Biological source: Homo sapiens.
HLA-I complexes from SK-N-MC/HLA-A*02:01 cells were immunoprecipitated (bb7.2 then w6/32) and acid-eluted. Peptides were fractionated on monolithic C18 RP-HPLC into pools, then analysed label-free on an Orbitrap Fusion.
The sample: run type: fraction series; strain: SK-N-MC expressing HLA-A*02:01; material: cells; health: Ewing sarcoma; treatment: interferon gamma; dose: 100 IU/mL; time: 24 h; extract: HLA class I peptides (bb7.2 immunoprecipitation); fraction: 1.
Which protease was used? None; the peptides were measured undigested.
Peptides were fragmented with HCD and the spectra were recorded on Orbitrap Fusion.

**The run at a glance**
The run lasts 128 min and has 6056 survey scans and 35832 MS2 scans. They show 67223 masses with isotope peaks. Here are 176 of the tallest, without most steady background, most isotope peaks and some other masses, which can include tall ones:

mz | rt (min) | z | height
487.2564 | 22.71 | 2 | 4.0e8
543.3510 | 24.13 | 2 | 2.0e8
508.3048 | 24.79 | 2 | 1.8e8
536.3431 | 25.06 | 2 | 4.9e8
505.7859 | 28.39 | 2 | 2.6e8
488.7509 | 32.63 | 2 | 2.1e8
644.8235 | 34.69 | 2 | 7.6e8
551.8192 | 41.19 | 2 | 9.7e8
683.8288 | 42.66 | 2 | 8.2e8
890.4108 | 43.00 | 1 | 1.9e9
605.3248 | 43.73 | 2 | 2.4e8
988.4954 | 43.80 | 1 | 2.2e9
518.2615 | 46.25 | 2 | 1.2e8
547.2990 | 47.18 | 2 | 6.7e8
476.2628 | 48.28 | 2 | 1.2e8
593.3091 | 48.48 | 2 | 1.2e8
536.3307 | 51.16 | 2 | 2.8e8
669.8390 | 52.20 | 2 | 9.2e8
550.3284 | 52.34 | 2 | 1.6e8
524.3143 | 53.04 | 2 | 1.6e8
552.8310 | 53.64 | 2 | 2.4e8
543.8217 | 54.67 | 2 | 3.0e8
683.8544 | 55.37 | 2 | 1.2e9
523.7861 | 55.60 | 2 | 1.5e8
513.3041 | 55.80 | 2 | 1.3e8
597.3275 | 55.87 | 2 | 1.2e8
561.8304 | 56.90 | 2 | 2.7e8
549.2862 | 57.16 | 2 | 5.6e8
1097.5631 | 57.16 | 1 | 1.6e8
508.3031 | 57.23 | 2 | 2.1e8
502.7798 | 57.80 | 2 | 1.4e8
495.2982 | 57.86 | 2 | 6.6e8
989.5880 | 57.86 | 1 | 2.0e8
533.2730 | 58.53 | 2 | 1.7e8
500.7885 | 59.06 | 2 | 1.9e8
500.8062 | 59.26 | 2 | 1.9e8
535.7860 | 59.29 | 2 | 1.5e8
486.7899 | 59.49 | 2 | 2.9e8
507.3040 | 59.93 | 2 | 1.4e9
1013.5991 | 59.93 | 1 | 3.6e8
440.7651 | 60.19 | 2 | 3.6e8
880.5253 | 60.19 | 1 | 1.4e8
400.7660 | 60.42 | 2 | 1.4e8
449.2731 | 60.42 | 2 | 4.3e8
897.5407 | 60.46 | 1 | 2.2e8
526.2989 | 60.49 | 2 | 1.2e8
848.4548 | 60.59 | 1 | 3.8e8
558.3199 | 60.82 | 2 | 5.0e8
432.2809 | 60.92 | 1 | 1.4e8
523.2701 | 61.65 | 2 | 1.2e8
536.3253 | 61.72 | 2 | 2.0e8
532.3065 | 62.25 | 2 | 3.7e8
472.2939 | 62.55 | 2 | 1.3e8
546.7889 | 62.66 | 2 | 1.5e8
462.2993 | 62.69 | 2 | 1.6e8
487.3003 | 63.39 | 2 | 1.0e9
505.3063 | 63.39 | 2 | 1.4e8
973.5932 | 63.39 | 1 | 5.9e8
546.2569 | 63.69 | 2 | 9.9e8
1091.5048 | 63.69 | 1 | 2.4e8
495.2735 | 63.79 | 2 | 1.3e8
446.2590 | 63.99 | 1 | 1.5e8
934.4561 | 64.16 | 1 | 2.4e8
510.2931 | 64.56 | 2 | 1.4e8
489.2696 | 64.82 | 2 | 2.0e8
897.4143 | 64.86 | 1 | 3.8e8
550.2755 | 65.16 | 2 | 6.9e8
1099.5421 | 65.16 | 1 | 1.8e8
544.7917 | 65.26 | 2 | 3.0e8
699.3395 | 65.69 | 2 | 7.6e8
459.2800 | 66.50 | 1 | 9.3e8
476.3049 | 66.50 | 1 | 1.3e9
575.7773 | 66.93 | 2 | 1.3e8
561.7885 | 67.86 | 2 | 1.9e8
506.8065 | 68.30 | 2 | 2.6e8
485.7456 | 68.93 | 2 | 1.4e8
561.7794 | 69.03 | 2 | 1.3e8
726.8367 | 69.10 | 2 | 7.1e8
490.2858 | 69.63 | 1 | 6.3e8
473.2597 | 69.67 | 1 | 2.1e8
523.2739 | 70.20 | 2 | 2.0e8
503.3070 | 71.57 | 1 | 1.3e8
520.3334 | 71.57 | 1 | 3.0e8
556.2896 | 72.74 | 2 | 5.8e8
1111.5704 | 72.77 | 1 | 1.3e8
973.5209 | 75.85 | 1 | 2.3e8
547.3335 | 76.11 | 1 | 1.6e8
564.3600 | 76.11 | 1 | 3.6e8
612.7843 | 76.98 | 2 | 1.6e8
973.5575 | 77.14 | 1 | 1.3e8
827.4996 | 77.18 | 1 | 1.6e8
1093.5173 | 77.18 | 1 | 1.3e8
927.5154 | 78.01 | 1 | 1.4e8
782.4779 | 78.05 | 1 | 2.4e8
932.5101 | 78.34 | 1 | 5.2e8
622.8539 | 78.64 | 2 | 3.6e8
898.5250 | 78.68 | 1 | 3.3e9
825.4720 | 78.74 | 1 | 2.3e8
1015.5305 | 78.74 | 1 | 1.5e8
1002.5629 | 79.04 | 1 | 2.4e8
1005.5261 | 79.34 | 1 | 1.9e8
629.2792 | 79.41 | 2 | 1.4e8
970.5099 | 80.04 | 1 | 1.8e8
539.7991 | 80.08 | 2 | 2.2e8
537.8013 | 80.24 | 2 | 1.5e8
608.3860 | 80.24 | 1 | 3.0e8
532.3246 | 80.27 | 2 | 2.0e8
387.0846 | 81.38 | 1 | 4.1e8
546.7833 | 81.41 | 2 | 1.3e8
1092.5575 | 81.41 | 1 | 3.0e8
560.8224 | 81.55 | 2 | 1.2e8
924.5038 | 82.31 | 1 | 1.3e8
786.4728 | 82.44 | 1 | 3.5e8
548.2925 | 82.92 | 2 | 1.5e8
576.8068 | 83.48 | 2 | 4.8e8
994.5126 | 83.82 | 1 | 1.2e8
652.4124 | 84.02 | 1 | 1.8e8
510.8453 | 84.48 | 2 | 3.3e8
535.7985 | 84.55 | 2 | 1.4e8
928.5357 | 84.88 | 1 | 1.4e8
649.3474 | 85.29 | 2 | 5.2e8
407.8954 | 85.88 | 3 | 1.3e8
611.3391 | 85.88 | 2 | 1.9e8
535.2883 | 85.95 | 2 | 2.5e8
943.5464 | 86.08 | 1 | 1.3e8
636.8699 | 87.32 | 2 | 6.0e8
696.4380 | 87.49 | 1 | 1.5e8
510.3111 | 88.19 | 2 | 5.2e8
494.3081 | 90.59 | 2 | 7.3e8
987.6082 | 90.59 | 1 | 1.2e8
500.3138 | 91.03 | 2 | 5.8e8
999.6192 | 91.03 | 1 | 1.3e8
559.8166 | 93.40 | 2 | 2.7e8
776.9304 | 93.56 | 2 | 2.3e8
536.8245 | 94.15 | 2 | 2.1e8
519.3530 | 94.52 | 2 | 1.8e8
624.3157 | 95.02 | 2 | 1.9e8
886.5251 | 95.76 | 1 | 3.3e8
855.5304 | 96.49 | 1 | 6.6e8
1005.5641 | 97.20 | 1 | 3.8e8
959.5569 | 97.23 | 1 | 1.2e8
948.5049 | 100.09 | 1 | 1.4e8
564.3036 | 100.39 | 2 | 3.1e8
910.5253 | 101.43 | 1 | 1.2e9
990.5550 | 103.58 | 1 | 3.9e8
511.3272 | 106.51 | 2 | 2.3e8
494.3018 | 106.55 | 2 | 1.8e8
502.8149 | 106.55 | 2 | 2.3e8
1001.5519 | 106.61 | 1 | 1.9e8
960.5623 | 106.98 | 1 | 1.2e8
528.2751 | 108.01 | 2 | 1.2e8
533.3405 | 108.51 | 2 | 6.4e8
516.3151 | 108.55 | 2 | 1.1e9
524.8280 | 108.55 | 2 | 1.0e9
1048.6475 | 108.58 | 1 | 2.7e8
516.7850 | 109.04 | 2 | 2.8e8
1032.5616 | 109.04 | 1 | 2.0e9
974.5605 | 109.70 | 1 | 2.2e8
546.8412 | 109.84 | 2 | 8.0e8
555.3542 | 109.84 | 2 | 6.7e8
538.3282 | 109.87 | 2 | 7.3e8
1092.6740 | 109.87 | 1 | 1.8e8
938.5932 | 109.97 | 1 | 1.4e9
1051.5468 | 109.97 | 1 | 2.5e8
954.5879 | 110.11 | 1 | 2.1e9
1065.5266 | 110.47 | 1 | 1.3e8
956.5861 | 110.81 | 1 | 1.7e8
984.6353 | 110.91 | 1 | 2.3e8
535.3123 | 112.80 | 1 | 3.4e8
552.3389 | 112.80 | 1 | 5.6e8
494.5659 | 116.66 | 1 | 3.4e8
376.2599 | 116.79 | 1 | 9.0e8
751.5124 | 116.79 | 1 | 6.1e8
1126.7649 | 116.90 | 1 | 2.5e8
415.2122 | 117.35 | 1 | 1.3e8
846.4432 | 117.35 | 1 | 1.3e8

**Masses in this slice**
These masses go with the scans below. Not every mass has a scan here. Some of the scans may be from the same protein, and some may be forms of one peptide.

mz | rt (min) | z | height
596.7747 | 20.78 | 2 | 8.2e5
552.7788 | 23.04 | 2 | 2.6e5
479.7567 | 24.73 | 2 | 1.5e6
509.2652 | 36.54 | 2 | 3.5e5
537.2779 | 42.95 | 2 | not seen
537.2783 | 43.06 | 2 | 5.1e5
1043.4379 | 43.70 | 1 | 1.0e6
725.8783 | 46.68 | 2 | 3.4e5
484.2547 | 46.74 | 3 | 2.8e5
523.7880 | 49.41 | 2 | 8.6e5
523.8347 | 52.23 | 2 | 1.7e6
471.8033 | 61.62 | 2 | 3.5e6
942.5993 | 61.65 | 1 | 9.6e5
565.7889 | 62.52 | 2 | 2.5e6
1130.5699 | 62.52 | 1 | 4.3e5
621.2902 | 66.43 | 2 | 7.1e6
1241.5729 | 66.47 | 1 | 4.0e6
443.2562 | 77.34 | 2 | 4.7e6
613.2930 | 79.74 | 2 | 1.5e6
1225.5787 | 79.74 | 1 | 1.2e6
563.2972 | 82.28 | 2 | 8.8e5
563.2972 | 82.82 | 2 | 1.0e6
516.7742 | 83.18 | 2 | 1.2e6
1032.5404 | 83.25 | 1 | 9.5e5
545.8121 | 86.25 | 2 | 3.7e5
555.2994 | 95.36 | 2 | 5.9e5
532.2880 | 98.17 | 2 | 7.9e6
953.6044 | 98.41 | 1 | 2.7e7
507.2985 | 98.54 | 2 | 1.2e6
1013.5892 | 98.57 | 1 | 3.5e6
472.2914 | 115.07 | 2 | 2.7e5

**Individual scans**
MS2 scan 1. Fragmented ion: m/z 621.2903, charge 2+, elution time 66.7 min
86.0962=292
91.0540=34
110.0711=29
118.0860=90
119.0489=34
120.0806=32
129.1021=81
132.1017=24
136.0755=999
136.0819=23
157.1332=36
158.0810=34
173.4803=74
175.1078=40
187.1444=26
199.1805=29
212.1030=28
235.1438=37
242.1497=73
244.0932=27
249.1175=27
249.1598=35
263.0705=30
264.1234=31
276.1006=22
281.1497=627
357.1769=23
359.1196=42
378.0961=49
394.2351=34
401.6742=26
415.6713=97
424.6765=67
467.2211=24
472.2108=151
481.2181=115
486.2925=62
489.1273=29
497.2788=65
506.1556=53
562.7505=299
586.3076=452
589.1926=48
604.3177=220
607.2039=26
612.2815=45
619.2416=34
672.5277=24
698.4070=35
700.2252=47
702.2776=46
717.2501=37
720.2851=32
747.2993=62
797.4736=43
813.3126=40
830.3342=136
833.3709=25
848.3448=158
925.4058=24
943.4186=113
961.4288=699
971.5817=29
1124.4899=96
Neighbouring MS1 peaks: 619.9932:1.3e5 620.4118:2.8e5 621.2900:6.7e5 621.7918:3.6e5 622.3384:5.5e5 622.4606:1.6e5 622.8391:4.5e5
Rank 1: IQDDM[+15.9949]QTLYV, probability 0.99
Source protein: Structural maintenance of chromosomes flexible hinge domain-containing protein 1 (SMCHD1, A6NHR9)
Marked peaks: 86.0962 -> imm L/I | 118.0860 -> y1+ | 136.0755 -> imm Y | 242.1497 -> b2+ | 244.0932 -> int(QD) | 263.0705 -> int(DM[+15.9949]) | 276.1006 -> int(M[+15.9949]Q) | 281.1497 -> y2+ | 357.1769 -> b3+ | 359.1196 -> int(QDD) | 378.0961 -> int(DDM[+15.9949]) | 394.2351 -> y3+ | 506.1556 -> int(QDDM[+15.9949]) | 612.2815 -> precursor-H2O++ | 619.2416 -> b5+ | 747.2993 -> b6+ | 830.3342 -> b7-H2O+ | 848.3448 -> b7+ | 943.4186 -> b8-H2O+ | 961.4288 -> b8+ | 1124.4899 -> b9+

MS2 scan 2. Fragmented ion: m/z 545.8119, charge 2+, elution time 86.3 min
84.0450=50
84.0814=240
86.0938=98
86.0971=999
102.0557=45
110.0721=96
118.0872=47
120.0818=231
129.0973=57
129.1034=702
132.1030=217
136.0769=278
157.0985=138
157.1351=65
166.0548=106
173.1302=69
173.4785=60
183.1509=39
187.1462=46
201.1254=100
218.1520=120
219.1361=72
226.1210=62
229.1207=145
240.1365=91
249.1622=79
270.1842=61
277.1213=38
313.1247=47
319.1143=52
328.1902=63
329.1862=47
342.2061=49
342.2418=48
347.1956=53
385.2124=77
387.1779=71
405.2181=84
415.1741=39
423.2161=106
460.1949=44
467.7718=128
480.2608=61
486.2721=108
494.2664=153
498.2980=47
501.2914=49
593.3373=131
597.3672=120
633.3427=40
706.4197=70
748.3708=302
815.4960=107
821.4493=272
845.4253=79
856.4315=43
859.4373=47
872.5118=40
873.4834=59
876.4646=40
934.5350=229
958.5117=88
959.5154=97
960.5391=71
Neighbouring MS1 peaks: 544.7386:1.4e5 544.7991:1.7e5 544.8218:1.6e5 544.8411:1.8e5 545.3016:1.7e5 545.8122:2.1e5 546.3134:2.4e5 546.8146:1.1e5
Rank 1: GVIDLVFEKA, probability 0.99
Source protein: Eukaryotic translation initiation factor 4 gamma 3 (EIF4G3, O43432)
Marked peaks: 84.0450 -> imm E-H2O | 84.0814 -> imm K-NH3 | 86.0971 -> imm L/I | 102.0557 -> imm E | 120.0818 -> imm F | 129.1034 -> a2+ | 157.0985 -> b2+ | 201.1254 -> y2-NH3+ | 218.1520 -> y2+ | 229.1207 -> int(ID) | 270.1842 -> b3+ | 277.1213 -> int(FE) | 328.1902 -> int(VID) | 329.1862 -> y3-H2O+ | 342.2061 -> int(IDL) | 347.1956 -> y3+ | 385.2124 -> b4+ | 405.2181 -> int(FEK) | 467.7718 -> y8++ | 494.2664 -> y4+ | 498.2980 -> b5+ | 501.2914 -> b9++ | 593.3373 -> y5+ | 597.3672 -> b6+ | 706.4197 -> y6+ | 821.4493 -> y7+ | 873.4834 -> b8+ | 934.5350 -> y8+

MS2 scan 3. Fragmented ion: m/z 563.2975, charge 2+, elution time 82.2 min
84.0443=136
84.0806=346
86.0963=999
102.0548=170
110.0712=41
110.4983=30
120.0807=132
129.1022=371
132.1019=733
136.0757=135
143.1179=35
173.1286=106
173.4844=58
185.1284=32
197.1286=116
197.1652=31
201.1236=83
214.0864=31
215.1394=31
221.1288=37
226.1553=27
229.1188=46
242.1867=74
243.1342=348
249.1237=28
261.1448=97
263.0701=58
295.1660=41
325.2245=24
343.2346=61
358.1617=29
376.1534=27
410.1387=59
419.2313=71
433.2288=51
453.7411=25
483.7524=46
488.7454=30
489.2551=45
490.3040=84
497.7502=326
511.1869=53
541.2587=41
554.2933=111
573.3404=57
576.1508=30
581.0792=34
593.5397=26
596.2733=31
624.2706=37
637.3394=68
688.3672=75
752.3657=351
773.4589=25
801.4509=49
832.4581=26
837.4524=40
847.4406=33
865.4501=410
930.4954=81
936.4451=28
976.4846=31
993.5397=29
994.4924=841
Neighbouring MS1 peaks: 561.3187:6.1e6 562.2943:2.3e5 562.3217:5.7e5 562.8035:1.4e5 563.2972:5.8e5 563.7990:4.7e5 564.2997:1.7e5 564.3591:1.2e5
Rank 1: KLTFM[+15.9949]DLEL, probability 0.99
Source protein: Structural maintenance of chromosomes flexible hinge domain-containing protein 1 (SMCHD1, A6NHR9)
Marked peaks: 84.0443 -> imm E-H2O | 84.0806 -> imm K-NH3 | 86.0963 -> imm L/I | 102.0548 -> imm E | 120.0807 -> imm F | 132.1019 -> y1+ | 197.1286 -> int(LT-H2O) | 201.1236 -> int(DL-CO) | 215.1394 -> int(LT) | 221.1288 -> int(TF-CO) | 229.1188 -> int(DL) | 242.1867 -> b2+ | 243.1342 -> y2-H2O+ | 249.1237 -> int(TF) | 261.1448 -> y2+ | 263.0701 -> int(M[+15.9949]D) | 325.2245 -> b3-H2O+ | 343.2346 -> b3+ | 358.1617 -> int(DLE) | 376.1534 -> int(M[+15.9949]DL) | 410.1387 -> int(FM[+15.9949]D) | 433.2288 -> b7++ | 488.7454 -> b8-H2O++ | 489.2551 -> y4+ | 490.3040 -> b4+ | 497.7502 -> b8++ | 511.1869 -> int(TFM[+15.9949]D) | 554.2933 -> precursor-H2O++ | 573.3404 -> b5-CH4SO+ | 637.3394 -> b5+ | 688.3672 -> b6-CH4SO+ | 752.3657 -> b6+ | 801.4509 -> b7-CH4SO+ | 837.4524 -> a7+ | 847.4406 -> b7-H2O+ | 865.4501 -> b7+ | 930.4954 -> b8-CH4SO+ | 976.4846 -> b8-H2O+ | 994.4924 -> b8+

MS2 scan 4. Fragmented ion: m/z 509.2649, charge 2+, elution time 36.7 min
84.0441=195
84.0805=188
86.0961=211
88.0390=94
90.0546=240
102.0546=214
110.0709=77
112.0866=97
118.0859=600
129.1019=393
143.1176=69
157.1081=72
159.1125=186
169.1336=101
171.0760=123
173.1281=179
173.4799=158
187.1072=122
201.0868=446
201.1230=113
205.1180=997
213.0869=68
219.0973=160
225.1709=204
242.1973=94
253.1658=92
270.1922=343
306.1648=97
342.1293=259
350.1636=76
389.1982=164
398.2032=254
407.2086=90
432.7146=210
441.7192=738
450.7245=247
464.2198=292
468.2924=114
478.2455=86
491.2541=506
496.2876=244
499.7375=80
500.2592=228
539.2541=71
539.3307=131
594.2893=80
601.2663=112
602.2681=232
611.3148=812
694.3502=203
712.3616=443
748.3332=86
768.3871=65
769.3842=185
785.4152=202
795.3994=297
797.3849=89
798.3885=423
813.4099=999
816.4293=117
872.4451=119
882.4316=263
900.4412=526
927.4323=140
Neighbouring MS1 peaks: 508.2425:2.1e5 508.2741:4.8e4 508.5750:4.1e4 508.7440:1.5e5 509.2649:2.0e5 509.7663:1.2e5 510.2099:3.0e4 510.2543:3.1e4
Rank 1: RLPEDTTSV, probability 0.99
Source protein: Protein furry homolog-like (FRYL, O94915)
Marked peaks: 84.0441 -> imm E-H2O | 86.0961 -> imm L/I | 88.0390 -> imm D | 102.0546 -> imm E | 112.0866 -> imm R-NH3 | 118.0859 -> y1+ | 187.1072 -> y2-H2O+ | 205.1180 -> y2+ | 242.1973 -> a2+ | 253.1658 -> b2-NH3+ | 270.1922 -> b2+ | 306.1648 -> y3+ | 342.1293 -> int(PED) | 389.1982 -> y4-H2O+ | 398.2032 -> b7-H2O++ | 407.2086 -> y4+ | 441.7192 -> b8-H2O++ | 450.7245 -> b8++ | 468.2924 -> a4+ | 496.2876 -> b4+ | 500.2592 -> precursor-H2O++ | 594.2893 -> b5-NH3+ | 611.3148 -> b5+ | 694.3502 -> b6-H2O+ | 712.3616 -> b6+ | 748.3332 -> y7+ | 785.4152 -> a7+ | 795.3994 -> b7-H2O+ | 813.4099 -> b7+ | 872.4451 -> a8+ | 882.4316 -> b8-H2O+ | 900.4412 -> b8+

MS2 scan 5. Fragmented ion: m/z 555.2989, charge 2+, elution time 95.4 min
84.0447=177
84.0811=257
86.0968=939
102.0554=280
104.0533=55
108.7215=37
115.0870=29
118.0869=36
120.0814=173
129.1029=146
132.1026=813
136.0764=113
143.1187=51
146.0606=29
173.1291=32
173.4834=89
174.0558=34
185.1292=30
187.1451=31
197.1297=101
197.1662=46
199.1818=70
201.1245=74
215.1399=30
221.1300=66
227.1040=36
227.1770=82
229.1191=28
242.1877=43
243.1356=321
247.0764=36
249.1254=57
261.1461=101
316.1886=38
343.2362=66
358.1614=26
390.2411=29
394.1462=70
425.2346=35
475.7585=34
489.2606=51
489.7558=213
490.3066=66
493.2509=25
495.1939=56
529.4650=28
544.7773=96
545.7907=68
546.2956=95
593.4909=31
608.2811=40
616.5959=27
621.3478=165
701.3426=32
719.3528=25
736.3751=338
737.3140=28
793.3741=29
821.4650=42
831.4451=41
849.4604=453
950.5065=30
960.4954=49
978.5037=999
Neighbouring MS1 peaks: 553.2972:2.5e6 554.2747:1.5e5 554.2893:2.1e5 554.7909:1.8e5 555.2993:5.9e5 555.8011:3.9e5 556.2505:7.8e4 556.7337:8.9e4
Relative to scan 3, the neutral mass is about 16.00 Da lighter. Shared peaks include scan 3's b2+, b3+, b4+, y1+, y2+ and y4+. Moved by the same mass, divided by the ion's charge: that scan's b5+ to 621.3478, b6+ to 736.3751, b7+ to 849.4604, b7++ to 425.2346, b8+ to 978.5037.
Rank 1: KLTFMDLEL, probability 0.99
Source protein: Structural maintenance of chromosomes flexible hinge domain-containing protein 1 (SMCHD1, A6NHR9)
Marked peaks: 84.0447 -> imm E-H2O | 84.0811 -> imm K-NH3 | 86.0968 -> imm L/I | 102.0554 -> imm E | 104.0533 -> imm M | 120.0814 -> imm F | 132.1026 -> y1+ | 187.1451 -> int(LT-CO) | 197.1297 -> int(LT-H2O) | 201.1245 -> int(DL-CO) | 215.1399 -> int(LT) | 221.1300 -> int(TF-CO) | 229.1191 -> int(DL) | 242.1877 -> b2+ | 243.1356 -> y2-H2O+ | 247.0764 -> int(MD) | 249.1254 -> int(TF) | 261.1461 -> y2+ | 343.2362 -> b3+ | 358.1614 -> int(DLE) | 394.1462 -> int(FMD) | 425.2346 -> b7++ | 489.2606 -> y4+ | 489.7558 -> b8++ | 490.3066 -> b4+ | 493.2509 -> int(LTFM) | 495.1939 -> int(TFMD) | 546.2956 -> precursor-H2O++ | 621.3478 -> b5+ | 719.3528 -> b6-NH3+ | 736.3751 -> b6+ | 821.4650 -> a7+ | 831.4451 -> b7-H2O+ | 849.4604 -> b7+ | 950.5065 -> a8+ | 960.4954 -> b8-H2O+ | 978.5037 -> b8+

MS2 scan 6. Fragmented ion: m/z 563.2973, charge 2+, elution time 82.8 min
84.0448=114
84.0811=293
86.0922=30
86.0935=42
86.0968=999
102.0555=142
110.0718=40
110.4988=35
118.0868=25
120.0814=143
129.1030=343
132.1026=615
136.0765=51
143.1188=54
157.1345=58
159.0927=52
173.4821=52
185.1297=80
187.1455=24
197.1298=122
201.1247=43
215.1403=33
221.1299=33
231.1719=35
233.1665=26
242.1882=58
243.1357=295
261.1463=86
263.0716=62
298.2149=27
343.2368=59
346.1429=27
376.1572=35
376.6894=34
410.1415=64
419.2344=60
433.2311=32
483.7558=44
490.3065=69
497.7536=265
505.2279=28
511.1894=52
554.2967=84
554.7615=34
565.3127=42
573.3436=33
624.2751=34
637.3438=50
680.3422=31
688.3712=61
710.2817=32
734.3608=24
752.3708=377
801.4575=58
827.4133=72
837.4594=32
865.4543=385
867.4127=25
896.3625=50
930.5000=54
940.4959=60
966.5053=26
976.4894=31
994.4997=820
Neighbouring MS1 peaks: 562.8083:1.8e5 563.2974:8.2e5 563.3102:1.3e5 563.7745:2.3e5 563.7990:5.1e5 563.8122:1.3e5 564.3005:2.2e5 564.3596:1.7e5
Same precursor as scan 3. The peaks in common include scan 3's b5+, b6+, b7+, b7++, b8+, b8++, y1+ and y2+.
Rank 1: KLTFM[+15.9949]DLEL, probability 0.99
Source protein: Structural maintenance of chromosomes flexible hinge domain-containing protein 1 (SMCHD1, A6NHR9)
Marked peaks: 84.0448 -> imm E-H2O | 84.0811 -> imm K-NH3 | 86.0968 -> imm L/I | 102.0555 -> imm E | 120.0814 -> imm F | 132.1026 -> y1+ | 187.1455 -> int(LT-CO) | 197.1298 -> int(LT-H2O) | 215.1403 -> int(LT) | 242.1882 -> b2+ | 243.1357 -> y2-H2O+ | 261.1463 -> y2+ | 263.0716 -> int(M[+15.9949]D) | 343.2368 -> b3+ | 376.1572 -> int(M[+15.9949]DL) | 376.6894 -> b6++ | 410.1415 -> int(FM[+15.9949]D) | 433.2311 -> b7++ | 490.3065 -> b4+ | 497.7536 -> b8++ | 511.1894 -> int(TFM[+15.9949]D) | 554.2967 -> precursor-H2O++ | 573.3436 -> b5-CH4SO+ | 637.3438 -> b5+ | 688.3712 -> b6-CH4SO+ | 734.3608 -> b6-H2O+ | 752.3708 -> b6+ | 801.4575 -> b7-CH4SO+ | 837.4594 -> a7+ | 865.4543 -> b7+ | 930.5000 -> b8-CH4SO+ | 966.5053 -> a8+ | 976.4894 -> b8-H2O+ | 994.4997 -> b8+
Looks chimeric with: ALLFDNRYL (2+, m/z 562.81): 185.1297 -> b2+ | 298.2149 -> b3+ | 565.3127 -> y4+ | 680.3422 -> y5+ | 827.4133 -> y6+ | 940.4959 -> y7+

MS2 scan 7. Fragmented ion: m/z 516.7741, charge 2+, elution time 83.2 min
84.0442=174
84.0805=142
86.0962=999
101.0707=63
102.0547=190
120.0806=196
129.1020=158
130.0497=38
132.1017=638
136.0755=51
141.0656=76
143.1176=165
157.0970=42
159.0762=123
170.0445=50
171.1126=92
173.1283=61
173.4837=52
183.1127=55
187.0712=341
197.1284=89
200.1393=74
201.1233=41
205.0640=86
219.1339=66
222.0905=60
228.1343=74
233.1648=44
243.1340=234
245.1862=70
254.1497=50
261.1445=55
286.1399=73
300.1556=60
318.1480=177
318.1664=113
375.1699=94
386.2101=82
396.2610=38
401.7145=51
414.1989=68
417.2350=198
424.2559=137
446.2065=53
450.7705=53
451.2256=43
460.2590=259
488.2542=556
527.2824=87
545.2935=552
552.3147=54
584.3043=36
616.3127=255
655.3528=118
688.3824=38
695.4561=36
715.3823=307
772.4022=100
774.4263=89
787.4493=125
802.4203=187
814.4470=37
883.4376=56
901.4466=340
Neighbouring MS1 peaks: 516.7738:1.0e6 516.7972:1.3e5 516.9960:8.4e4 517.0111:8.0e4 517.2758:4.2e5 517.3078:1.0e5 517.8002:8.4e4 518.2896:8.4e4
Rank 1: GLM[+15.9949]GLQVGEL, probability 0.99
Source protein: Probable ATP-dependent RNA helicase DDX27 (DDX27, Q96GQ7)
Marked peaks: 84.0442 -> imm E-H2O | 86.0962 -> imm L/I | 101.0707 -> imm Q | 102.0547 -> imm E | 129.1020 -> int(VG-CO) | 132.1017 -> y1+ | 143.1176 -> a2+ | 157.0970 -> int(VG) | 159.0762 -> int(GE-CO) | 171.1126 -> b2+ | 187.0712 -> int(GE) | 200.1393 -> int(QV-CO) | 205.0640 -> int(M[+15.9949]G) | 228.1343 -> int(QV) | 243.1340 -> y2-H2O+ | 254.1497 -> b3-CH4SO+ | 261.1445 -> y2+ | 286.1399 -> int(VGE) | 300.1556 -> y3-H2O+ | 318.1480 -> b3+ | 318.1664 -> y3+ | 375.1699 -> b4+ | 414.1989 -> int(QVGE) | 417.2350 -> y4+ | 424.2559 -> b5-CH4SO+ | 446.2065 -> int(M[+15.9949]GLQ) | 460.2590 -> a5+ | 488.2542 -> b5+ | 527.2824 -> y5-H2O+ | 545.2935 -> y5+ | 552.3147 -> b6-CH4SO+ | 616.3127 -> b6+ | 715.3823 -> b7+ | 772.4022 -> b8+ | 883.4376 -> b9-H2O+ | 901.4466 -> b9+

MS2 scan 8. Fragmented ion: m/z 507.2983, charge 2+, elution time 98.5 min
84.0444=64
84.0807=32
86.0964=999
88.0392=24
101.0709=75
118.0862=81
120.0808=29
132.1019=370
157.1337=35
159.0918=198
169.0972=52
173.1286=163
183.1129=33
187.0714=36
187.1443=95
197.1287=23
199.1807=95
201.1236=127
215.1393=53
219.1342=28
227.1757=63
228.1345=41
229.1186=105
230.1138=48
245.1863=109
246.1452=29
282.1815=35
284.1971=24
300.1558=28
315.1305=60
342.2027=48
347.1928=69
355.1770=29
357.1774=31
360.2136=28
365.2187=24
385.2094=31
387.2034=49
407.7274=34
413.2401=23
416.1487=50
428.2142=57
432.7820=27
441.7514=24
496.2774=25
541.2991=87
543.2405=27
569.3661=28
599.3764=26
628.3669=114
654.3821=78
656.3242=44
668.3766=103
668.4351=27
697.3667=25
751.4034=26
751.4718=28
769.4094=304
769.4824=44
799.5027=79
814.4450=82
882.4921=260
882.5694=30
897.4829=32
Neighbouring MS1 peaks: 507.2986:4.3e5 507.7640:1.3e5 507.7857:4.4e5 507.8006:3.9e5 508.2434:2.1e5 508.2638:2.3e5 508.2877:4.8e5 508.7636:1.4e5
Rank 1: ILGEQIDLL, probability 0.98
Source protein: Structural maintenance of chromosomes flexible hinge domain-containing protein 1 (SMCHD1, A6NHR9)
Marked peaks: 84.0444 -> imm E-H2O | 86.0964 -> imm L/I | 88.0392 -> imm D | 101.0709 -> imm Q | 132.1019 -> y1+ | 187.0714 -> int(GE) | 199.1807 -> a2+ | 227.1757 -> b2+ | 229.1186 -> int(ID) | 245.1863 -> y2+ | 284.1971 -> b3+ | 300.1558 -> int(LGE) | 315.1305 -> int(GEQ) | 342.2027 -> y3-H2O+ | 357.1774 -> int(QID) | 360.2136 -> y3+ | 413.2401 -> b4+ | 428.2142 -> int(LGEQ) | 541.2991 -> b5+ | 654.3821 -> b6+ | 751.4034 -> b7-H2O+ | 769.4094 -> b7+ | 882.4921 -> b8+
Looks chimeric with: SIWPALTQV (2+, m/z 507.78): 118.0862 -> y1+ | 201.1236 -> b2+ | 246.1452 -> y2+ | 347.1928 -> y3+ | 387.2034 -> b3+ | 628.3669 -> y6+ | 668.3766 -> b6+ | 814.4450 -> y7+ | 897.4829 -> b8+

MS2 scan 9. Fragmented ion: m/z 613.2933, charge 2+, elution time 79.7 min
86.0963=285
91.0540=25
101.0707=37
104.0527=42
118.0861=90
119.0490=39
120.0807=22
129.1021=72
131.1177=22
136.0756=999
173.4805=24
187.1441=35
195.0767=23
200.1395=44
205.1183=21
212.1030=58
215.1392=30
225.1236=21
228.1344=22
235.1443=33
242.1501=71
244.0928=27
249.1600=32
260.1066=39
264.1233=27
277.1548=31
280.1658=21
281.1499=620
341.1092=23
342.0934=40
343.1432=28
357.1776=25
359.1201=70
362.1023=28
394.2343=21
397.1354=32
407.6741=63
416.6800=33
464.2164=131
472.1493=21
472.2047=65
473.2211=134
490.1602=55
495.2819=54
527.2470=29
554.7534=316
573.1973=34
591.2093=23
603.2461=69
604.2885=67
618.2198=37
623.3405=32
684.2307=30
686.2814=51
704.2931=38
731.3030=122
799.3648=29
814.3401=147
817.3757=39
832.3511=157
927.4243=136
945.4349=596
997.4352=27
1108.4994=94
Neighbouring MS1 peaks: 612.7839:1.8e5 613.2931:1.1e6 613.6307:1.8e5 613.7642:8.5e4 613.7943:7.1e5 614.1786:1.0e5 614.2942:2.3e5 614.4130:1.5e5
Against scan 1, this peptide measures about 15.99 Da lighter. The peaks in common include that scan's b2+, b3+, y1+, y2+ and y3+. Shifted by that mass: scan 1's b5+ to 603.2461, b6+ to 731.3030, b7+ to 832.3511, b8+ to 945.4349, b9+ to 1108.4994.
Rank 1: IQDDMQTLYV, probability 0.99
Source protein: Structural maintenance of chromosomes flexible hinge domain-containing protein 1 (SMCHD1, A6NHR9)
Marked peaks: 86.0963 -> imm L/I | 101.0707 -> imm Q | 104.0527 -> imm M | 118.0861 -> y1+ | 136.0756 -> imm Y | 187.1441 -> int(TL-CO) | 215.1392 -> int(TL) | 225.1236 -> b2-NH3+ | 242.1501 -> b2+ | 244.0928 -> int(QD) | 249.1600 -> int(LY-CO) | 260.1066 -> int(MQ) | 277.1548 -> int(LY) | 281.1499 -> y2+ | 357.1776 -> b3+ | 359.1201 -> int(QDD) | 362.1023 -> int(DDM) | 394.2343 -> y3+ | 472.2047 -> b4+ | 490.1602 -> int(QDDM) | 495.2819 -> y4+ | 603.2461 -> b5+ | 604.2885 -> precursor-H2O++ | 623.3405 -> y5+ | 731.3030 -> b6+ | 814.3401 -> b7-H2O+ | 832.3511 -> b7+ | 927.4243 -> b8-H2O+ | 945.4349 -> b8+ | 1108.4994 -> b9+

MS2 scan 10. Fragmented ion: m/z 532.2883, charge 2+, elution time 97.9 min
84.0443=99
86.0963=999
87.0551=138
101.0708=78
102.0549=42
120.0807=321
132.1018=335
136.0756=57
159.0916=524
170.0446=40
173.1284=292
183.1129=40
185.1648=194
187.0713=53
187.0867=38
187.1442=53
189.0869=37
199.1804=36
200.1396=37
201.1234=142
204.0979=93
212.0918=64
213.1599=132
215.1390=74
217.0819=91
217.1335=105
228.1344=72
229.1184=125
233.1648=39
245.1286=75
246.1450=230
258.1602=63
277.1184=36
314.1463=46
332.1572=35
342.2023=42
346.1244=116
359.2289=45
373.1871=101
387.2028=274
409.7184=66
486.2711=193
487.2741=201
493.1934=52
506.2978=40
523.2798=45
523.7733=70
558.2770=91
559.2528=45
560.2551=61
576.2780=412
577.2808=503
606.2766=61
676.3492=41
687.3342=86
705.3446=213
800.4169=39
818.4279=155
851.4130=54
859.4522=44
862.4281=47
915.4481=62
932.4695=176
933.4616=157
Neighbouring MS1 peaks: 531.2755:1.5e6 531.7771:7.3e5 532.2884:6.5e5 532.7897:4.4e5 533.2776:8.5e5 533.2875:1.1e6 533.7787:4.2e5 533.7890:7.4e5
Rank 1: TVEEVFLNL, probability 0.50 or VLSEEFLNL, probability 0.40
More than one sequence is compatible with the scan.
Marked peaks (top candidate): 84.0443 -> imm E-H2O | 86.0963 -> imm L/I | 87.0551 -> imm N | 102.0549 -> imm E | 120.0807 -> imm F | 132.1018 -> y1+ | 173.1284 -> a2+ | 183.1129 -> b2-H2O+ | 201.1234 -> b2+ | 228.1344 -> y2-H2O+ | 229.1184 -> y2-NH3+ | 246.1450 -> y2+ | 342.2023 -> y3-NH3+ | 359.2289 -> y3+ | 506.2978 -> y4+ | 523.2798 -> precursor-H2O++ | 523.7733 -> precursor-NH3++ | 558.2770 -> b5+ | 687.3342 -> b6-H2O+ | 705.3446 -> b6+ | 800.4169 -> b7-H2O+ | 818.4279 -> b7+ | 915.4481 -> b8-NH3+ | 932.4695 -> b8+
Looks chimeric with: SLWVPFQNA (2+, m/z 531.27): 204.0979 -> y2+ | 332.1572 -> y3+ | 387.2028 -> b3+ | 486.2711 -> b4+ | 576.2780 -> y5+

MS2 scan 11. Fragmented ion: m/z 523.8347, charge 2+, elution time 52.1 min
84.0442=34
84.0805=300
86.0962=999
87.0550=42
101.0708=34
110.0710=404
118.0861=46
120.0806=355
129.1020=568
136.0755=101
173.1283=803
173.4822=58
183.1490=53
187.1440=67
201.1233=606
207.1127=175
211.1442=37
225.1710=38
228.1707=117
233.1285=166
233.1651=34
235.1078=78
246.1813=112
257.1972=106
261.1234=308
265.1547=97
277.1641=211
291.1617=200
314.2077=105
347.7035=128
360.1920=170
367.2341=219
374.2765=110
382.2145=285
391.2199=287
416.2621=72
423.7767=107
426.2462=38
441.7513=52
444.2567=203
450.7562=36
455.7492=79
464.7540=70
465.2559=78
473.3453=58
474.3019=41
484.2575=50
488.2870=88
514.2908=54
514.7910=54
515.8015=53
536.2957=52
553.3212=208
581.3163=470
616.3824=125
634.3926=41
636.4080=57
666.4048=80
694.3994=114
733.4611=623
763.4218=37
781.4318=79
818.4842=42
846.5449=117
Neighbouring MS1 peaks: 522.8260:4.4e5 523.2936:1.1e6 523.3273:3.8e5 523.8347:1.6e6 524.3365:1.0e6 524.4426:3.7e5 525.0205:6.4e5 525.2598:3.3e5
Rank 1: SLLPYVKKV, probability 0.99
Source protein: Protein furry homolog-like (FRYL, O94915)
Marked peaks: 84.0805 -> imm K-NH3 | 86.0962 -> imm L/I | 118.0861 -> y1+ | 136.0755 -> imm Y | 173.1283 -> a2+ | 201.1233 -> b2+ | 228.1707 -> y2-H2O+ | 246.1813 -> y2+ | 314.2077 -> b3+ | 360.1920 -> int(PYV) | 367.2341 -> y6++ | 374.2765 -> y3+ | 423.7767 -> y7++ | 473.3453 -> y4+ | 488.2870 -> int(PYVK) | 616.3824 -> int(PYVKK) | 636.4080 -> y5+ | 733.4611 -> y6+ | 846.5449 -> y7+

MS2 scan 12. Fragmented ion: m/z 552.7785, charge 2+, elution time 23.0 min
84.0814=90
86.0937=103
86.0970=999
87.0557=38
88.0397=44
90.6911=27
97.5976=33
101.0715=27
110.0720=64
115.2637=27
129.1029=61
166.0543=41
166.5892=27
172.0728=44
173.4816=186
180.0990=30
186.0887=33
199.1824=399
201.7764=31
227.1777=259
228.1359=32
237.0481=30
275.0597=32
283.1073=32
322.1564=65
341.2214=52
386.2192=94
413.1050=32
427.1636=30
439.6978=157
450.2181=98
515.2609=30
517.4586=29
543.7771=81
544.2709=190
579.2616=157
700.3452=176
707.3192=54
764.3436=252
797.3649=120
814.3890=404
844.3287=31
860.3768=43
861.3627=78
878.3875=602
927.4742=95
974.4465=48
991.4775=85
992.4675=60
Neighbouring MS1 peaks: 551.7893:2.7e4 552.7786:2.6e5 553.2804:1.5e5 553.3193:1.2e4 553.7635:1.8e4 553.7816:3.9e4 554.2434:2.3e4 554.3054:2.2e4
Rank 1: ILNGQEQRM[+15.9949], probability 0.99
Source protein: Structural maintenance of chromosomes flexible hinge domain-containing protein 1 (SMCHD1, A6NHR9)
Marked peaks: 86.0970 -> imm L/I | 87.0557 -> imm N | 101.0715 -> imm Q | 166.0543 -> y1+ | 172.0728 -> int(NG) | 186.0887 -> int(GQ) | 199.1824 -> a2+ | 227.1777 -> b2+ | 228.1359 -> int(LN) | 322.1564 -> y2+ | 341.2214 -> b3+ | 386.2192 -> y3-CH4SO+ | 439.6978 -> y7++ | 450.2181 -> y3+ | 515.2609 -> y4-CH4SO+ | 543.7771 -> precursor-H2O++ | 544.2709 -> precursor-NH3++ | 579.2616 -> y4+ | 700.3452 -> y6-CH4SO+ | 707.3192 -> y5+ | 764.3436 -> y6+ | 814.3890 -> y7-CH4SO+ | 860.3768 -> y7-H2O+ | 861.3627 -> y7-NH3+ | 878.3875 -> y7+ | 927.4742 -> y8-CH4SO+ | 974.4465 -> y8-NH3+ | 991.4775 -> y8+

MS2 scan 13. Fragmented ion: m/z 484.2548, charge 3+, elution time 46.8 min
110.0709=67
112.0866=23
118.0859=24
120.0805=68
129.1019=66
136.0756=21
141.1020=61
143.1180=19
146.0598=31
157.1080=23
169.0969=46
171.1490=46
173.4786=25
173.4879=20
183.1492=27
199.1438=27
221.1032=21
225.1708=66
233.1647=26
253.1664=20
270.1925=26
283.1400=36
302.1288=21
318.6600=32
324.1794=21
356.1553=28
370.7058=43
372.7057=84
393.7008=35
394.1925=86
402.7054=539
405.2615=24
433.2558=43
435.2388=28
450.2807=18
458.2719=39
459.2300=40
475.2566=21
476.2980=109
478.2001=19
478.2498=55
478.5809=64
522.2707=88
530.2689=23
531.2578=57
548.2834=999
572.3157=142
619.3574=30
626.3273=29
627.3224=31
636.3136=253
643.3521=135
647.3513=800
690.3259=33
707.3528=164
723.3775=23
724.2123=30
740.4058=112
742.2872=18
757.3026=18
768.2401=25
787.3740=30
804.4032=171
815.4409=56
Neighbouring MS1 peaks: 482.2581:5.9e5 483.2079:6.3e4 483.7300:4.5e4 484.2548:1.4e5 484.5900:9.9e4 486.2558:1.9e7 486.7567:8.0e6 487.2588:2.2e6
Rank 1: RLYDVPANSM[+15.9949]RL, probability 0.99
Source protein: Mitotic checkpoint protein BUB3 (BUB3, O43684)
Marked peaks: 112.0866 -> imm R-NH3 | 136.0756 -> imm Y | 141.1020 -> int(PA-CO) | 169.0969 -> int(PA) | 253.1664 -> b2-NH3+ | 270.1925 -> b2+ | 283.1400 -> int(PAN) | 318.6600 -> y5++ | 324.1794 -> b5++ | 370.7058 -> y7-CH4SO++ | 372.7057 -> b6++ | 393.7008 -> y7-H2O++ | 394.1925 -> y7-NH3++ | 402.7054 -> y7++ | 405.2615 -> a3+ | 433.2558 -> b3+ | 435.2388 -> y3+ | 458.2719 -> y4-CH4SO+ | 478.2498 -> precursor-H2O+++ | 478.5809 -> precursor-NH3+++ | 522.2707 -> y4+ | 530.2689 -> b4-H2O+ | 531.2578 -> b4-NH3+ | 548.2834 -> b4+ | 572.3157 -> y5-CH4SO+ | 619.3574 -> a5+ | 636.3136 -> y5+ | 643.3521 -> y6-CH4SO+ | 647.3513 -> b5+ | 690.3259 -> y6-NH3+ | 707.3528 -> y6+ | 740.4058 -> y7-CH4SO+ | 787.3740 -> y7-NH3+ | 804.4032 -> y7+ | 815.4409 -> b7+

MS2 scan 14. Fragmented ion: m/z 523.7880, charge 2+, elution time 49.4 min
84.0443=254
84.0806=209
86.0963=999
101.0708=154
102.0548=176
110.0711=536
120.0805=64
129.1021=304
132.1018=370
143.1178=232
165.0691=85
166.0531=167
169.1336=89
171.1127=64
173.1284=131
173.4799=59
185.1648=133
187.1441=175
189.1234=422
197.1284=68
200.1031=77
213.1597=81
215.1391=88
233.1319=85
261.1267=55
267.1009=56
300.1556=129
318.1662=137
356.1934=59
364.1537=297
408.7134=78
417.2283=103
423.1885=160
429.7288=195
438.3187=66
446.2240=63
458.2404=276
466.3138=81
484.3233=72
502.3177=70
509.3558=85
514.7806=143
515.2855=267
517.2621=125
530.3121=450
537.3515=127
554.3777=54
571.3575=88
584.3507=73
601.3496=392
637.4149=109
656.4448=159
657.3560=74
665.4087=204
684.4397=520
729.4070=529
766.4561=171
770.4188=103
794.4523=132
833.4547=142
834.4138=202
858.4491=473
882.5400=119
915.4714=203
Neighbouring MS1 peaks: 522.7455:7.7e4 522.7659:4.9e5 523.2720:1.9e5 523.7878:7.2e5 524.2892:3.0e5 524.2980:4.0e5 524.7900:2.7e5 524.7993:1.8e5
Rank 1: RM[+15.9949]LIAQEGL, probability 0.99
Source protein: Cystathionine beta-synthase (CBS, P35520)
Marked peaks: 84.0443 -> imm E-H2O | 86.0963 -> imm L/I | 101.0708 -> imm Q | 102.0548 -> imm E | 132.1018 -> y1+ | 171.1127 -> y2-H2O+ | 189.1234 -> y2+ | 200.1031 -> int(AQ) | 233.1319 -> int(M[+15.9949]L-CO) | 261.1267 -> int(M[+15.9949]L) | 300.1556 -> y3-H2O+ | 318.1662 -> y3+ | 417.2283 -> b3+ | 429.7288 -> b7++ | 446.2240 -> y4+ | 458.2404 -> b8++ | 466.3138 -> b4-CH4SO+ | 502.3177 -> a4+ | 514.7806 -> precursor-H2O++ | 517.2621 -> y5+ | 530.3121 -> b4+ | 537.3515 -> b5-CH4SO+ | 601.3496 -> b5+ | 665.4087 -> b6-CH4SO+ | 729.4070 -> b6+ | 794.4523 -> b7-CH4SO+ | 858.4491 -> b7+ | 915.4714 -> b8+
Looks chimeric with: TLIRSIPTM[+15.9949] (2+, m/z 524.30): 166.0531 -> y1+ | 215.1391 -> b2+ | 267.1009 -> y2+ | 364.1537 -> y3+ | 484.3233 -> b4+ | 571.3575 -> b5+ | 684.4397 -> b6+ | 833.4547 -> y7+ | 882.5400 -> b8+

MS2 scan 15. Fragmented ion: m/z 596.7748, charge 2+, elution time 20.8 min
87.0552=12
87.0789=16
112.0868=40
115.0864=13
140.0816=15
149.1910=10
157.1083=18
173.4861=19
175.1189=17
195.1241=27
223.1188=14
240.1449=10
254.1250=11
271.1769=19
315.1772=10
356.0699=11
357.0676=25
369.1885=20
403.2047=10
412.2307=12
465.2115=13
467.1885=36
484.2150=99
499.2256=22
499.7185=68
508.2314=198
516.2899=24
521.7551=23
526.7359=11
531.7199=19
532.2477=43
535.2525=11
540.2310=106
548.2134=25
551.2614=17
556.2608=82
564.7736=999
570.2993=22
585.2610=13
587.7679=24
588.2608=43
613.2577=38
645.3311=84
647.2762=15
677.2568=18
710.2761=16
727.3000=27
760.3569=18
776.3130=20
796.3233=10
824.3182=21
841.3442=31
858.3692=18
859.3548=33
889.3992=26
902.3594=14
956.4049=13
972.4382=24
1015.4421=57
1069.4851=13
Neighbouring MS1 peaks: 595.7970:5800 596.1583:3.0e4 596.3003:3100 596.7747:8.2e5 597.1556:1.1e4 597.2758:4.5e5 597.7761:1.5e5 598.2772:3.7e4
Rank 1: RM[+15.9949]EDENNRL, probability 0.90
Source protein: Protein HEXIM1 (HEXIM1, O94992)
Marked peaks: 87.0552 -> imm N | 112.0868 -> imm R-NH3 | 240.1449 -> b2-CH4SO+ | 271.1769 -> y2-NH3+ | 369.1885 -> b3-CH4SO+ | 484.2150 -> b4-CH4SO+ | 516.2899 -> y4+ | 548.2134 -> b4+ | 564.7736 -> precursor-CH4SO++ | 587.7679 -> precursor-H2O++ | 588.2608 -> precursor-NH3++ | 613.2577 -> b5-CH4SO+ | 645.3311 -> y5+ | 677.2568 -> b5+ | 727.3000 -> b6-CH4SO+ | 760.3569 -> y6+ | 841.3442 -> b7-CH4SO+ | 889.3992 -> y7+ | 972.4382 -> y8-CH4SO+

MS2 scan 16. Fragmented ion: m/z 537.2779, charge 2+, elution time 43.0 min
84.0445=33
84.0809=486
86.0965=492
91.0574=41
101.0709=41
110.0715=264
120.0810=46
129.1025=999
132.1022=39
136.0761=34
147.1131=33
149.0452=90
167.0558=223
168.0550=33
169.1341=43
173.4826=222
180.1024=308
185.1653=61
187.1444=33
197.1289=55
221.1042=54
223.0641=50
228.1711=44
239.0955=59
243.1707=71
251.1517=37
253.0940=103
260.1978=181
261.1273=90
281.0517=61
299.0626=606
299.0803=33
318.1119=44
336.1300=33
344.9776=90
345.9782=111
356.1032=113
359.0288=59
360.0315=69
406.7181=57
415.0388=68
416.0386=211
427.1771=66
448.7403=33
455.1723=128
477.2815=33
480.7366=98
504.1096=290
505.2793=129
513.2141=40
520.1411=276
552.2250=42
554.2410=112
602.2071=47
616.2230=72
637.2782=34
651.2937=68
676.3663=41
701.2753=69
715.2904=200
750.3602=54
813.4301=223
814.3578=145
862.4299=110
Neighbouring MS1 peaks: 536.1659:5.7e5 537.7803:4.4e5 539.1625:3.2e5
Rank 1: IM[+15.9949]HDCVVKL, probability 0.99
Source protein: Eukaryotic translation initiation factor 4 gamma 3 (EIF4G3, O43432) (or a close relative)
Marked peaks: 84.0809 -> imm K-NH3 | 86.0965 -> imm L/I | 110.0715 -> imm H | 132.1022 -> y1+ | 197.1289 -> b2-CH4SO+ | 243.1707 -> y2-NH3+ | 260.1978 -> y2+ | 261.1273 -> b2+ | 318.1119 -> int(DCV) | 356.1032 -> int(HDC) | 448.7403 -> y8-CH4SO++ | 455.1723 -> int(HDCV) | 480.7366 -> y8++ | 505.2793 -> precursor-CH4SO++ | 513.2141 -> b4+ | 552.2250 -> b5-CH4SO+ | 616.2230 -> b5+ | 651.2937 -> b6-CH4SO+ | 676.3663 -> y6+ | 715.2904 -> b6+ | 750.3602 -> b7-CH4SO+ | 813.4301 -> y7+ | 814.3578 -> b7+

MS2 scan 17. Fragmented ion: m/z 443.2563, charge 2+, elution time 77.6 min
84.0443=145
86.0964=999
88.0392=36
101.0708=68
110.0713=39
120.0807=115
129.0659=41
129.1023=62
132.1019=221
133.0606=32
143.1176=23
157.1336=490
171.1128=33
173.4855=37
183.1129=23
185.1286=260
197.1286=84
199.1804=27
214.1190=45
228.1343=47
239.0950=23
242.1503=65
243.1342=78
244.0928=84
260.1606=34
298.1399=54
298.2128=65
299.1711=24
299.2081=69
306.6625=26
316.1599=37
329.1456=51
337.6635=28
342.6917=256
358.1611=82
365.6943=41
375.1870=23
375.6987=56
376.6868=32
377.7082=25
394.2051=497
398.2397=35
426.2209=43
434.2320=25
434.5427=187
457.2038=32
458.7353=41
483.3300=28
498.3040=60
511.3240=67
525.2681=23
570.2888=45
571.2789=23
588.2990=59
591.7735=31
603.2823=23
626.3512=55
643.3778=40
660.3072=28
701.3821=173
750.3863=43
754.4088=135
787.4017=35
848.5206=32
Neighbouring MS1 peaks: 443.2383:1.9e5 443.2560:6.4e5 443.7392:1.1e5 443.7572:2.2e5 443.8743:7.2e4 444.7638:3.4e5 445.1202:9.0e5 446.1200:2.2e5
Rank 1: LALVNDQL, probability 0.45 or AILGGVDQI, probability 0.25 or anything else, probability 0.30
More than one sequence is compatible with the scan.
Marked peaks (top candidate): 84.0443 -> imm Q-NH3 | 86.0964 -> imm L/I | 88.0392 -> imm D | 101.0708 -> imm Q | 132.1019 -> y1+ | 157.1336 -> a2+ | 185.1286 -> b2+ | 214.1190 -> int(VN) | 242.1503 -> y2-H2O+ | 243.1342 -> y2-NH3+ | 244.0928 -> int(DQ) | 260.1606 -> y2+ | 298.2128 -> b3+ | 329.1456 -> int(VND) | 358.1611 -> y3-NH3+ | 375.1870 -> y3+ | 398.2397 -> int(ALVN) | 457.2038 -> int(VNDQ) | 483.3300 -> a5+ | 511.3240 -> b5+ | 570.2888 -> y5-H2O+ | 588.2990 -> y5+ | 626.3512 -> b6+ | 701.3821 -> y6+ | 754.4088 -> b7+

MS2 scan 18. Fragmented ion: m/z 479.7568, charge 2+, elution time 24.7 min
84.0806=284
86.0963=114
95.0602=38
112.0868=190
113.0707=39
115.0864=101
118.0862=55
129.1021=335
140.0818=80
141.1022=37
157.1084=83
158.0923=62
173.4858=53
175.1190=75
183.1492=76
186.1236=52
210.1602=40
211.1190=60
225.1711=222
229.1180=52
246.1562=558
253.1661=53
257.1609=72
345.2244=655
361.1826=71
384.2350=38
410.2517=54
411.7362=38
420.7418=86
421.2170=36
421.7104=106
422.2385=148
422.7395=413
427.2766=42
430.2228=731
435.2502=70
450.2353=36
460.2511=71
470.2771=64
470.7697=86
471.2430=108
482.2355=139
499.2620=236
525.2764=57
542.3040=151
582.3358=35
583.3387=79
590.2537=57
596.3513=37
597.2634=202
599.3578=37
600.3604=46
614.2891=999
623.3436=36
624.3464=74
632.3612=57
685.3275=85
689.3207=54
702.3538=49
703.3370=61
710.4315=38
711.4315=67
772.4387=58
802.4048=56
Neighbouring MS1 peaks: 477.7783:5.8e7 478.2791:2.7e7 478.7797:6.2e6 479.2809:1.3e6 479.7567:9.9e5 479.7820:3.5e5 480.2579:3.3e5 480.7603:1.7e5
Rank 1: RLGGDDARV, probability 0.99
Source protein: Protein HEXIM1 (HEXIM1, O94992)
Marked peaks: 86.0963 -> imm L/I | 112.0868 -> imm R-NH3 | 118.0862 -> y1+ | 253.1661 -> b2-NH3+ | 257.1609 -> y2-NH3+ | 345.2244 -> y3+ | 384.2350 -> b4+ | 421.2170 -> b8++ | 460.2511 -> y4+ | 471.2430 -> precursor-NH3++ | 482.2355 -> b5-NH3+ | 499.2620 -> b5+ | 597.2634 -> b6-NH3+ | 614.2891 -> b6+ | 685.3275 -> b7+ | 689.3207 -> y7+ | 802.4048 -> y8+

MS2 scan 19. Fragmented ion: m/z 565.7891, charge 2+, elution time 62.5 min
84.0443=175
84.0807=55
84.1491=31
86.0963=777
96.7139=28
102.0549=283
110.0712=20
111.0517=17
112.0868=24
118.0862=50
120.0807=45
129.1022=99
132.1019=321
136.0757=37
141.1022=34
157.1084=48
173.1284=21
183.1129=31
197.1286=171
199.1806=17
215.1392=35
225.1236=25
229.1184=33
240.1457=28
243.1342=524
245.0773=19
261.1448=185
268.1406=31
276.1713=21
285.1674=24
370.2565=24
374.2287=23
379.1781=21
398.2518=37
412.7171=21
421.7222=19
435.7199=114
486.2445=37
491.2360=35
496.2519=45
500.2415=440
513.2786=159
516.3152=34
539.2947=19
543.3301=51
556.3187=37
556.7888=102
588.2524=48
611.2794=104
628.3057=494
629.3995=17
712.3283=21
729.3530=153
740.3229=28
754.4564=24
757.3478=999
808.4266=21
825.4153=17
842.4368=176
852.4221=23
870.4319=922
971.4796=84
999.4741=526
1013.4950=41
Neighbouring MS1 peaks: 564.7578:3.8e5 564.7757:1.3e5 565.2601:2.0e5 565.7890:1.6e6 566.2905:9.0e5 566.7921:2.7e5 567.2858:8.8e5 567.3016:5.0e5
Rank 1: RQLDDEIEL, probability 0.99
Source protein: Centrosome and spindle pole-associated protein 1 (CSPP1, Q1MSJ5)
Marked peaks: 84.0443 -> imm E-H2O | 86.0963 -> imm L/I | 102.0549 -> imm E | 112.0868 -> imm R-NH3 | 132.1019 -> y1+ | 229.1184 -> int(LD) | 243.1342 -> y2-H2O+ | 245.0773 -> int(DE) | 261.1448 -> y2+ | 268.1406 -> b2-NH3+ | 285.1674 -> b2+ | 370.2565 -> a3+ | 374.2287 -> y3+ | 379.1781 -> b6++ | 398.2518 -> b3+ | 435.7199 -> b7++ | 491.2360 -> b8-H2O++ | 496.2519 -> b4-NH3+ | 500.2415 -> b8++ | 513.2786 -> b4+ | 556.7888 -> precursor-H2O++ | 611.2794 -> b5-NH3+ | 628.3057 -> b5+ | 729.3530 -> a6+ | 740.3229 -> b6-NH3+ | 757.3478 -> b6+ | 842.4368 -> a7+ | 852.4221 -> b7-H2O+ | 870.4319 -> b7+ | 971.4796 -> a8+ | 999.4741 -> b8+

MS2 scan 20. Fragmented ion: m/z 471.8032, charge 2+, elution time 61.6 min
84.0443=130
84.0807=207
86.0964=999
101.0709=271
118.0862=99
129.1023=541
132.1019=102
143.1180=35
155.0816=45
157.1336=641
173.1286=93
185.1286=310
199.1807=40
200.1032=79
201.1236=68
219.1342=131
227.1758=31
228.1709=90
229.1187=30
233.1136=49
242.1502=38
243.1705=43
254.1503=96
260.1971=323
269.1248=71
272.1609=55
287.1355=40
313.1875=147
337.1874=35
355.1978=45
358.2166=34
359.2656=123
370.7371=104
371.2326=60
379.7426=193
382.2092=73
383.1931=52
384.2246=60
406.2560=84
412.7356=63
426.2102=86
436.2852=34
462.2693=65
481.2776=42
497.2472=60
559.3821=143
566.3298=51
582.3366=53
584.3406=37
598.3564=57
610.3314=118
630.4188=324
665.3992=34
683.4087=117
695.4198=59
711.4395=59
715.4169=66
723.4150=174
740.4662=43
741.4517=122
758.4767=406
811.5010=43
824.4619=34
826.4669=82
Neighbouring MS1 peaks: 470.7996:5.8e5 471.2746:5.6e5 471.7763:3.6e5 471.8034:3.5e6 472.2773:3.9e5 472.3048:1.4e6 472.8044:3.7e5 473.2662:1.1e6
Rank 1: ALQASIVKL, probability 0.99
Source protein: Eukaryotic translation initiation factor 4 gamma 3 (EIF4G3, O43432)
Marked peaks: 84.0443 -> imm Q-NH3 | 84.0807 -> imm K-NH3 | 86.0964 -> imm L/I | 101.0709 -> imm Q | 132.1019 -> y1+ | 157.1336 -> a2+ | 173.1286 -> int(SI-CO) | 185.1286 -> b2+ | 200.1032 -> int(QA) | 201.1236 -> int(SI) | 228.1709 -> int(VK) | 242.1502 -> int(LQ) | 243.1705 -> y2-NH3+ | 254.1503 -> int(ASI-H2O) | 260.1971 -> y2+ | 269.1248 -> int(QAS-H2O) | 272.1609 -> int(ASI) | 287.1355 -> int(QAS) | 313.1875 -> b3+ | 359.2656 -> y3+ | 370.7371 -> y7-H2O++ | 371.2326 -> y7-NH3++ | 379.7426 -> y7++ | 384.2246 -> b4+ | 406.2560 -> b8++ | 436.2852 -> y8++ | 559.3821 -> y5+ | 566.3298 -> b6-H2O+ | 584.3406 -> b6+ | 630.4188 -> y6+ | 665.3992 -> b7-H2O+ | 683.4087 -> b7+ | 740.4662 -> y7-H2O+ | 741.4517 -> y7-NH3+ | 758.4767 -> y7+ | 811.5010 -> b8+

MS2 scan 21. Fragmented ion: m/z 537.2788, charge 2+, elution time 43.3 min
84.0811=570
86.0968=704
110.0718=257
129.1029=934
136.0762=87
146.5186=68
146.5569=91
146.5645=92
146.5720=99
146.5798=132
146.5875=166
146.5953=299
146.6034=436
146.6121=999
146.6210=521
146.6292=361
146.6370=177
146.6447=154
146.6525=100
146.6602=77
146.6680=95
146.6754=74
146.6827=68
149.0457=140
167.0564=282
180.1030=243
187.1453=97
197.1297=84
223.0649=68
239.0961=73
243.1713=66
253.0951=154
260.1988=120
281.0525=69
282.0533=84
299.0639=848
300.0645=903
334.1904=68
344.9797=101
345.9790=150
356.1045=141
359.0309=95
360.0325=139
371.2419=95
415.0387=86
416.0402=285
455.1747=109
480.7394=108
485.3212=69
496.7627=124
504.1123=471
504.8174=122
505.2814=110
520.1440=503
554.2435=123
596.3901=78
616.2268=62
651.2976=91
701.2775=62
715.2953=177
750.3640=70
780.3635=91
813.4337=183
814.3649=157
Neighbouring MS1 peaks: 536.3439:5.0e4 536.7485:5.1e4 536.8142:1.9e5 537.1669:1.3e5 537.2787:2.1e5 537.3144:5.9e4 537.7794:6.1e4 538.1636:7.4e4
The same precursor as scan 16 and at about the same time. The peaks in common include scan 16's b5+, b6+, b7+, y2+, y7+ and y8++.
Rank 1: IM[+15.9949]HDCVVKL, probability 0.90
Source protein: Eukaryotic translation initiation factor 4 gamma 3 (EIF4G3, O43432) (or a close relative)
Marked peaks: 84.0811 -> imm K-NH3 | 86.0968 -> imm L/I | 110.0718 -> imm H | 197.1297 -> b2-CH4SO+ | 243.1713 -> y2-NH3+ | 260.1988 -> y2+ | 334.1904 -> b3-CH4SO+ | 480.7394 -> y8++ | 505.2814 -> precursor-CH4SO++ | 616.2268 -> b5+ | 651.2976 -> b6-CH4SO+ | 715.2953 -> b6+ | 750.3640 -> b7-CH4SO+ | 813.4337 -> y7+ | 814.3649 -> b7+

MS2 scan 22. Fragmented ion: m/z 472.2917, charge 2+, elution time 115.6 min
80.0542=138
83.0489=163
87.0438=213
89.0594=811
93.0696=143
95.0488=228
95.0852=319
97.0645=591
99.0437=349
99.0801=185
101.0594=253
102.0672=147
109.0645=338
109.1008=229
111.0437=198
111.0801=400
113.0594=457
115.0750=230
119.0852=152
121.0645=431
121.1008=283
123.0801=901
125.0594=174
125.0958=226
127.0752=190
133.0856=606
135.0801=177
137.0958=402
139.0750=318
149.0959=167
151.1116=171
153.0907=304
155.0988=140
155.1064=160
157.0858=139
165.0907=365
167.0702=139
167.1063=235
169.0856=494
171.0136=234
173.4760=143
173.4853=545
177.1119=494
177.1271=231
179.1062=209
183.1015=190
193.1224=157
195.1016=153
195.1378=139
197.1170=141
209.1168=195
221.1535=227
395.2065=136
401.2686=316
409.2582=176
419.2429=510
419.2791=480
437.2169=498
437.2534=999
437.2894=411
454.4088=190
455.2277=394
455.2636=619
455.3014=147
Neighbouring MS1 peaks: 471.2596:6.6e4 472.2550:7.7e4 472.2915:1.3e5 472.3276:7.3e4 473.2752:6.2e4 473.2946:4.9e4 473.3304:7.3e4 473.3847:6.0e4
Rank 1: unknown

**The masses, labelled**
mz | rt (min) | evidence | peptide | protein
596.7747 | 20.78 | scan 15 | RM[+15.9949]EDENNRL | HEXIM1
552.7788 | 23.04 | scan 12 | ILNGQEQRM[+15.9949] | SMCHD1
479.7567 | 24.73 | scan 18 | RLGGDDARV | HEXIM1
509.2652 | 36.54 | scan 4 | RLPEDTTSV | FRYL
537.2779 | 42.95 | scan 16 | IM[+15.9949]HDCVVKL | EIF4G3 (or a close relative)
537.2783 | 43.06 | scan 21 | IM[+15.9949]HDCVVKL | EIF4G3 (or a close relative)
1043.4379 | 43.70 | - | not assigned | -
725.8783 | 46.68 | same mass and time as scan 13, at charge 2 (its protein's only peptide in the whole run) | RLYDVPANSM[+15.9949]RL | BUB3 (rests on one peptide)
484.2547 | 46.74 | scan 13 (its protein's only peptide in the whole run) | RLYDVPANSM[+15.9949]RL | BUB3 (rests on one peptide)
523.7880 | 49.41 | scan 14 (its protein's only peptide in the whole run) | RM[+15.9949]LIAQEGL | CBS (rests on one peptide)
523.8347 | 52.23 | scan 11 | SLLPYVKKV | FRYL
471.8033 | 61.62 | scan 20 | ALQASIVKL | EIF4G3
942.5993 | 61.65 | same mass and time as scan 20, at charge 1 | ALQASIVKL | EIF4G3
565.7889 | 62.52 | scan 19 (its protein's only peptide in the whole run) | RQLDDEIEL | CSPP1 (rests on one peptide)
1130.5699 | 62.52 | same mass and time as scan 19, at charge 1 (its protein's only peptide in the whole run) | RQLDDEIEL | CSPP1 (rests on one peptide)
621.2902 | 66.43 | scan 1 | IQDDM[+15.9949]QTLYV | SMCHD1
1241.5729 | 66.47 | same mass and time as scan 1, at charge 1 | IQDDM[+15.9949]QTLYV | SMCHD1
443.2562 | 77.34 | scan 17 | LALVNDQL (only a guess) | -
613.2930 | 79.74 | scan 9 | IQDDMQTLYV | SMCHD1
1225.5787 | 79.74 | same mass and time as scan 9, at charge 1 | IQDDMQTLYV | SMCHD1
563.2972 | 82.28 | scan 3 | KLTFM[+15.9949]DLEL | SMCHD1
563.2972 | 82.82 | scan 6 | KLTFM[+15.9949]DLEL | SMCHD1
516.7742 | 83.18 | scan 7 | GLM[+15.9949]GLQVGEL | DDX27
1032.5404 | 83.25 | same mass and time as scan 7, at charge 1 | GLM[+15.9949]GLQVGEL | DDX27
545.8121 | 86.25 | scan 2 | GVIDLVFEKA | EIF4G3
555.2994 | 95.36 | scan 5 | KLTFMDLEL | SMCHD1
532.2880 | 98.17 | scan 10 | TVEEVFLNL (uncertain) | -
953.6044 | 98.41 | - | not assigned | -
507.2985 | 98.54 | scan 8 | ILGEQIDLL | SMCHD1
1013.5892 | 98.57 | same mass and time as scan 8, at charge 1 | ILGEQIDLL | SMCHD1
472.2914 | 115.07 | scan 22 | not assigned | -

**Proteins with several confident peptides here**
- Scans 1, 3, 5, 6, 8, 9 and 12: 4 peptides of Structural maintenance of chromosomes flexible hinge domain-containing protein 1 (SMCHD1, A6NHR9). These scans cover residues 395-404, 525-533, 545-553 and 1901-1909 of its 2005 residues.
- Scans 2, 16, 20 and 21: 3 peptides of Eukaryotic translation initiation factor 4 gamma 3 (EIF4G3, O43432). These scans cover residues 790-799, 909-917 and 1513-1521 of its 1585 residues. 1 of the peptides could also come from a close relative.
- Scans 4 and 11: 2 peptides of Protein furry homolog-like (FRYL, O94915). These scans cover residues 1418-1426 and 2560-2568 of its 3013 residues.
- Scans 15 and 18: 2 peptides of Protein HEXIM1 (HEXIM1, O94992). These scans cover residues 300-308 and 314-322 of its 359 residues.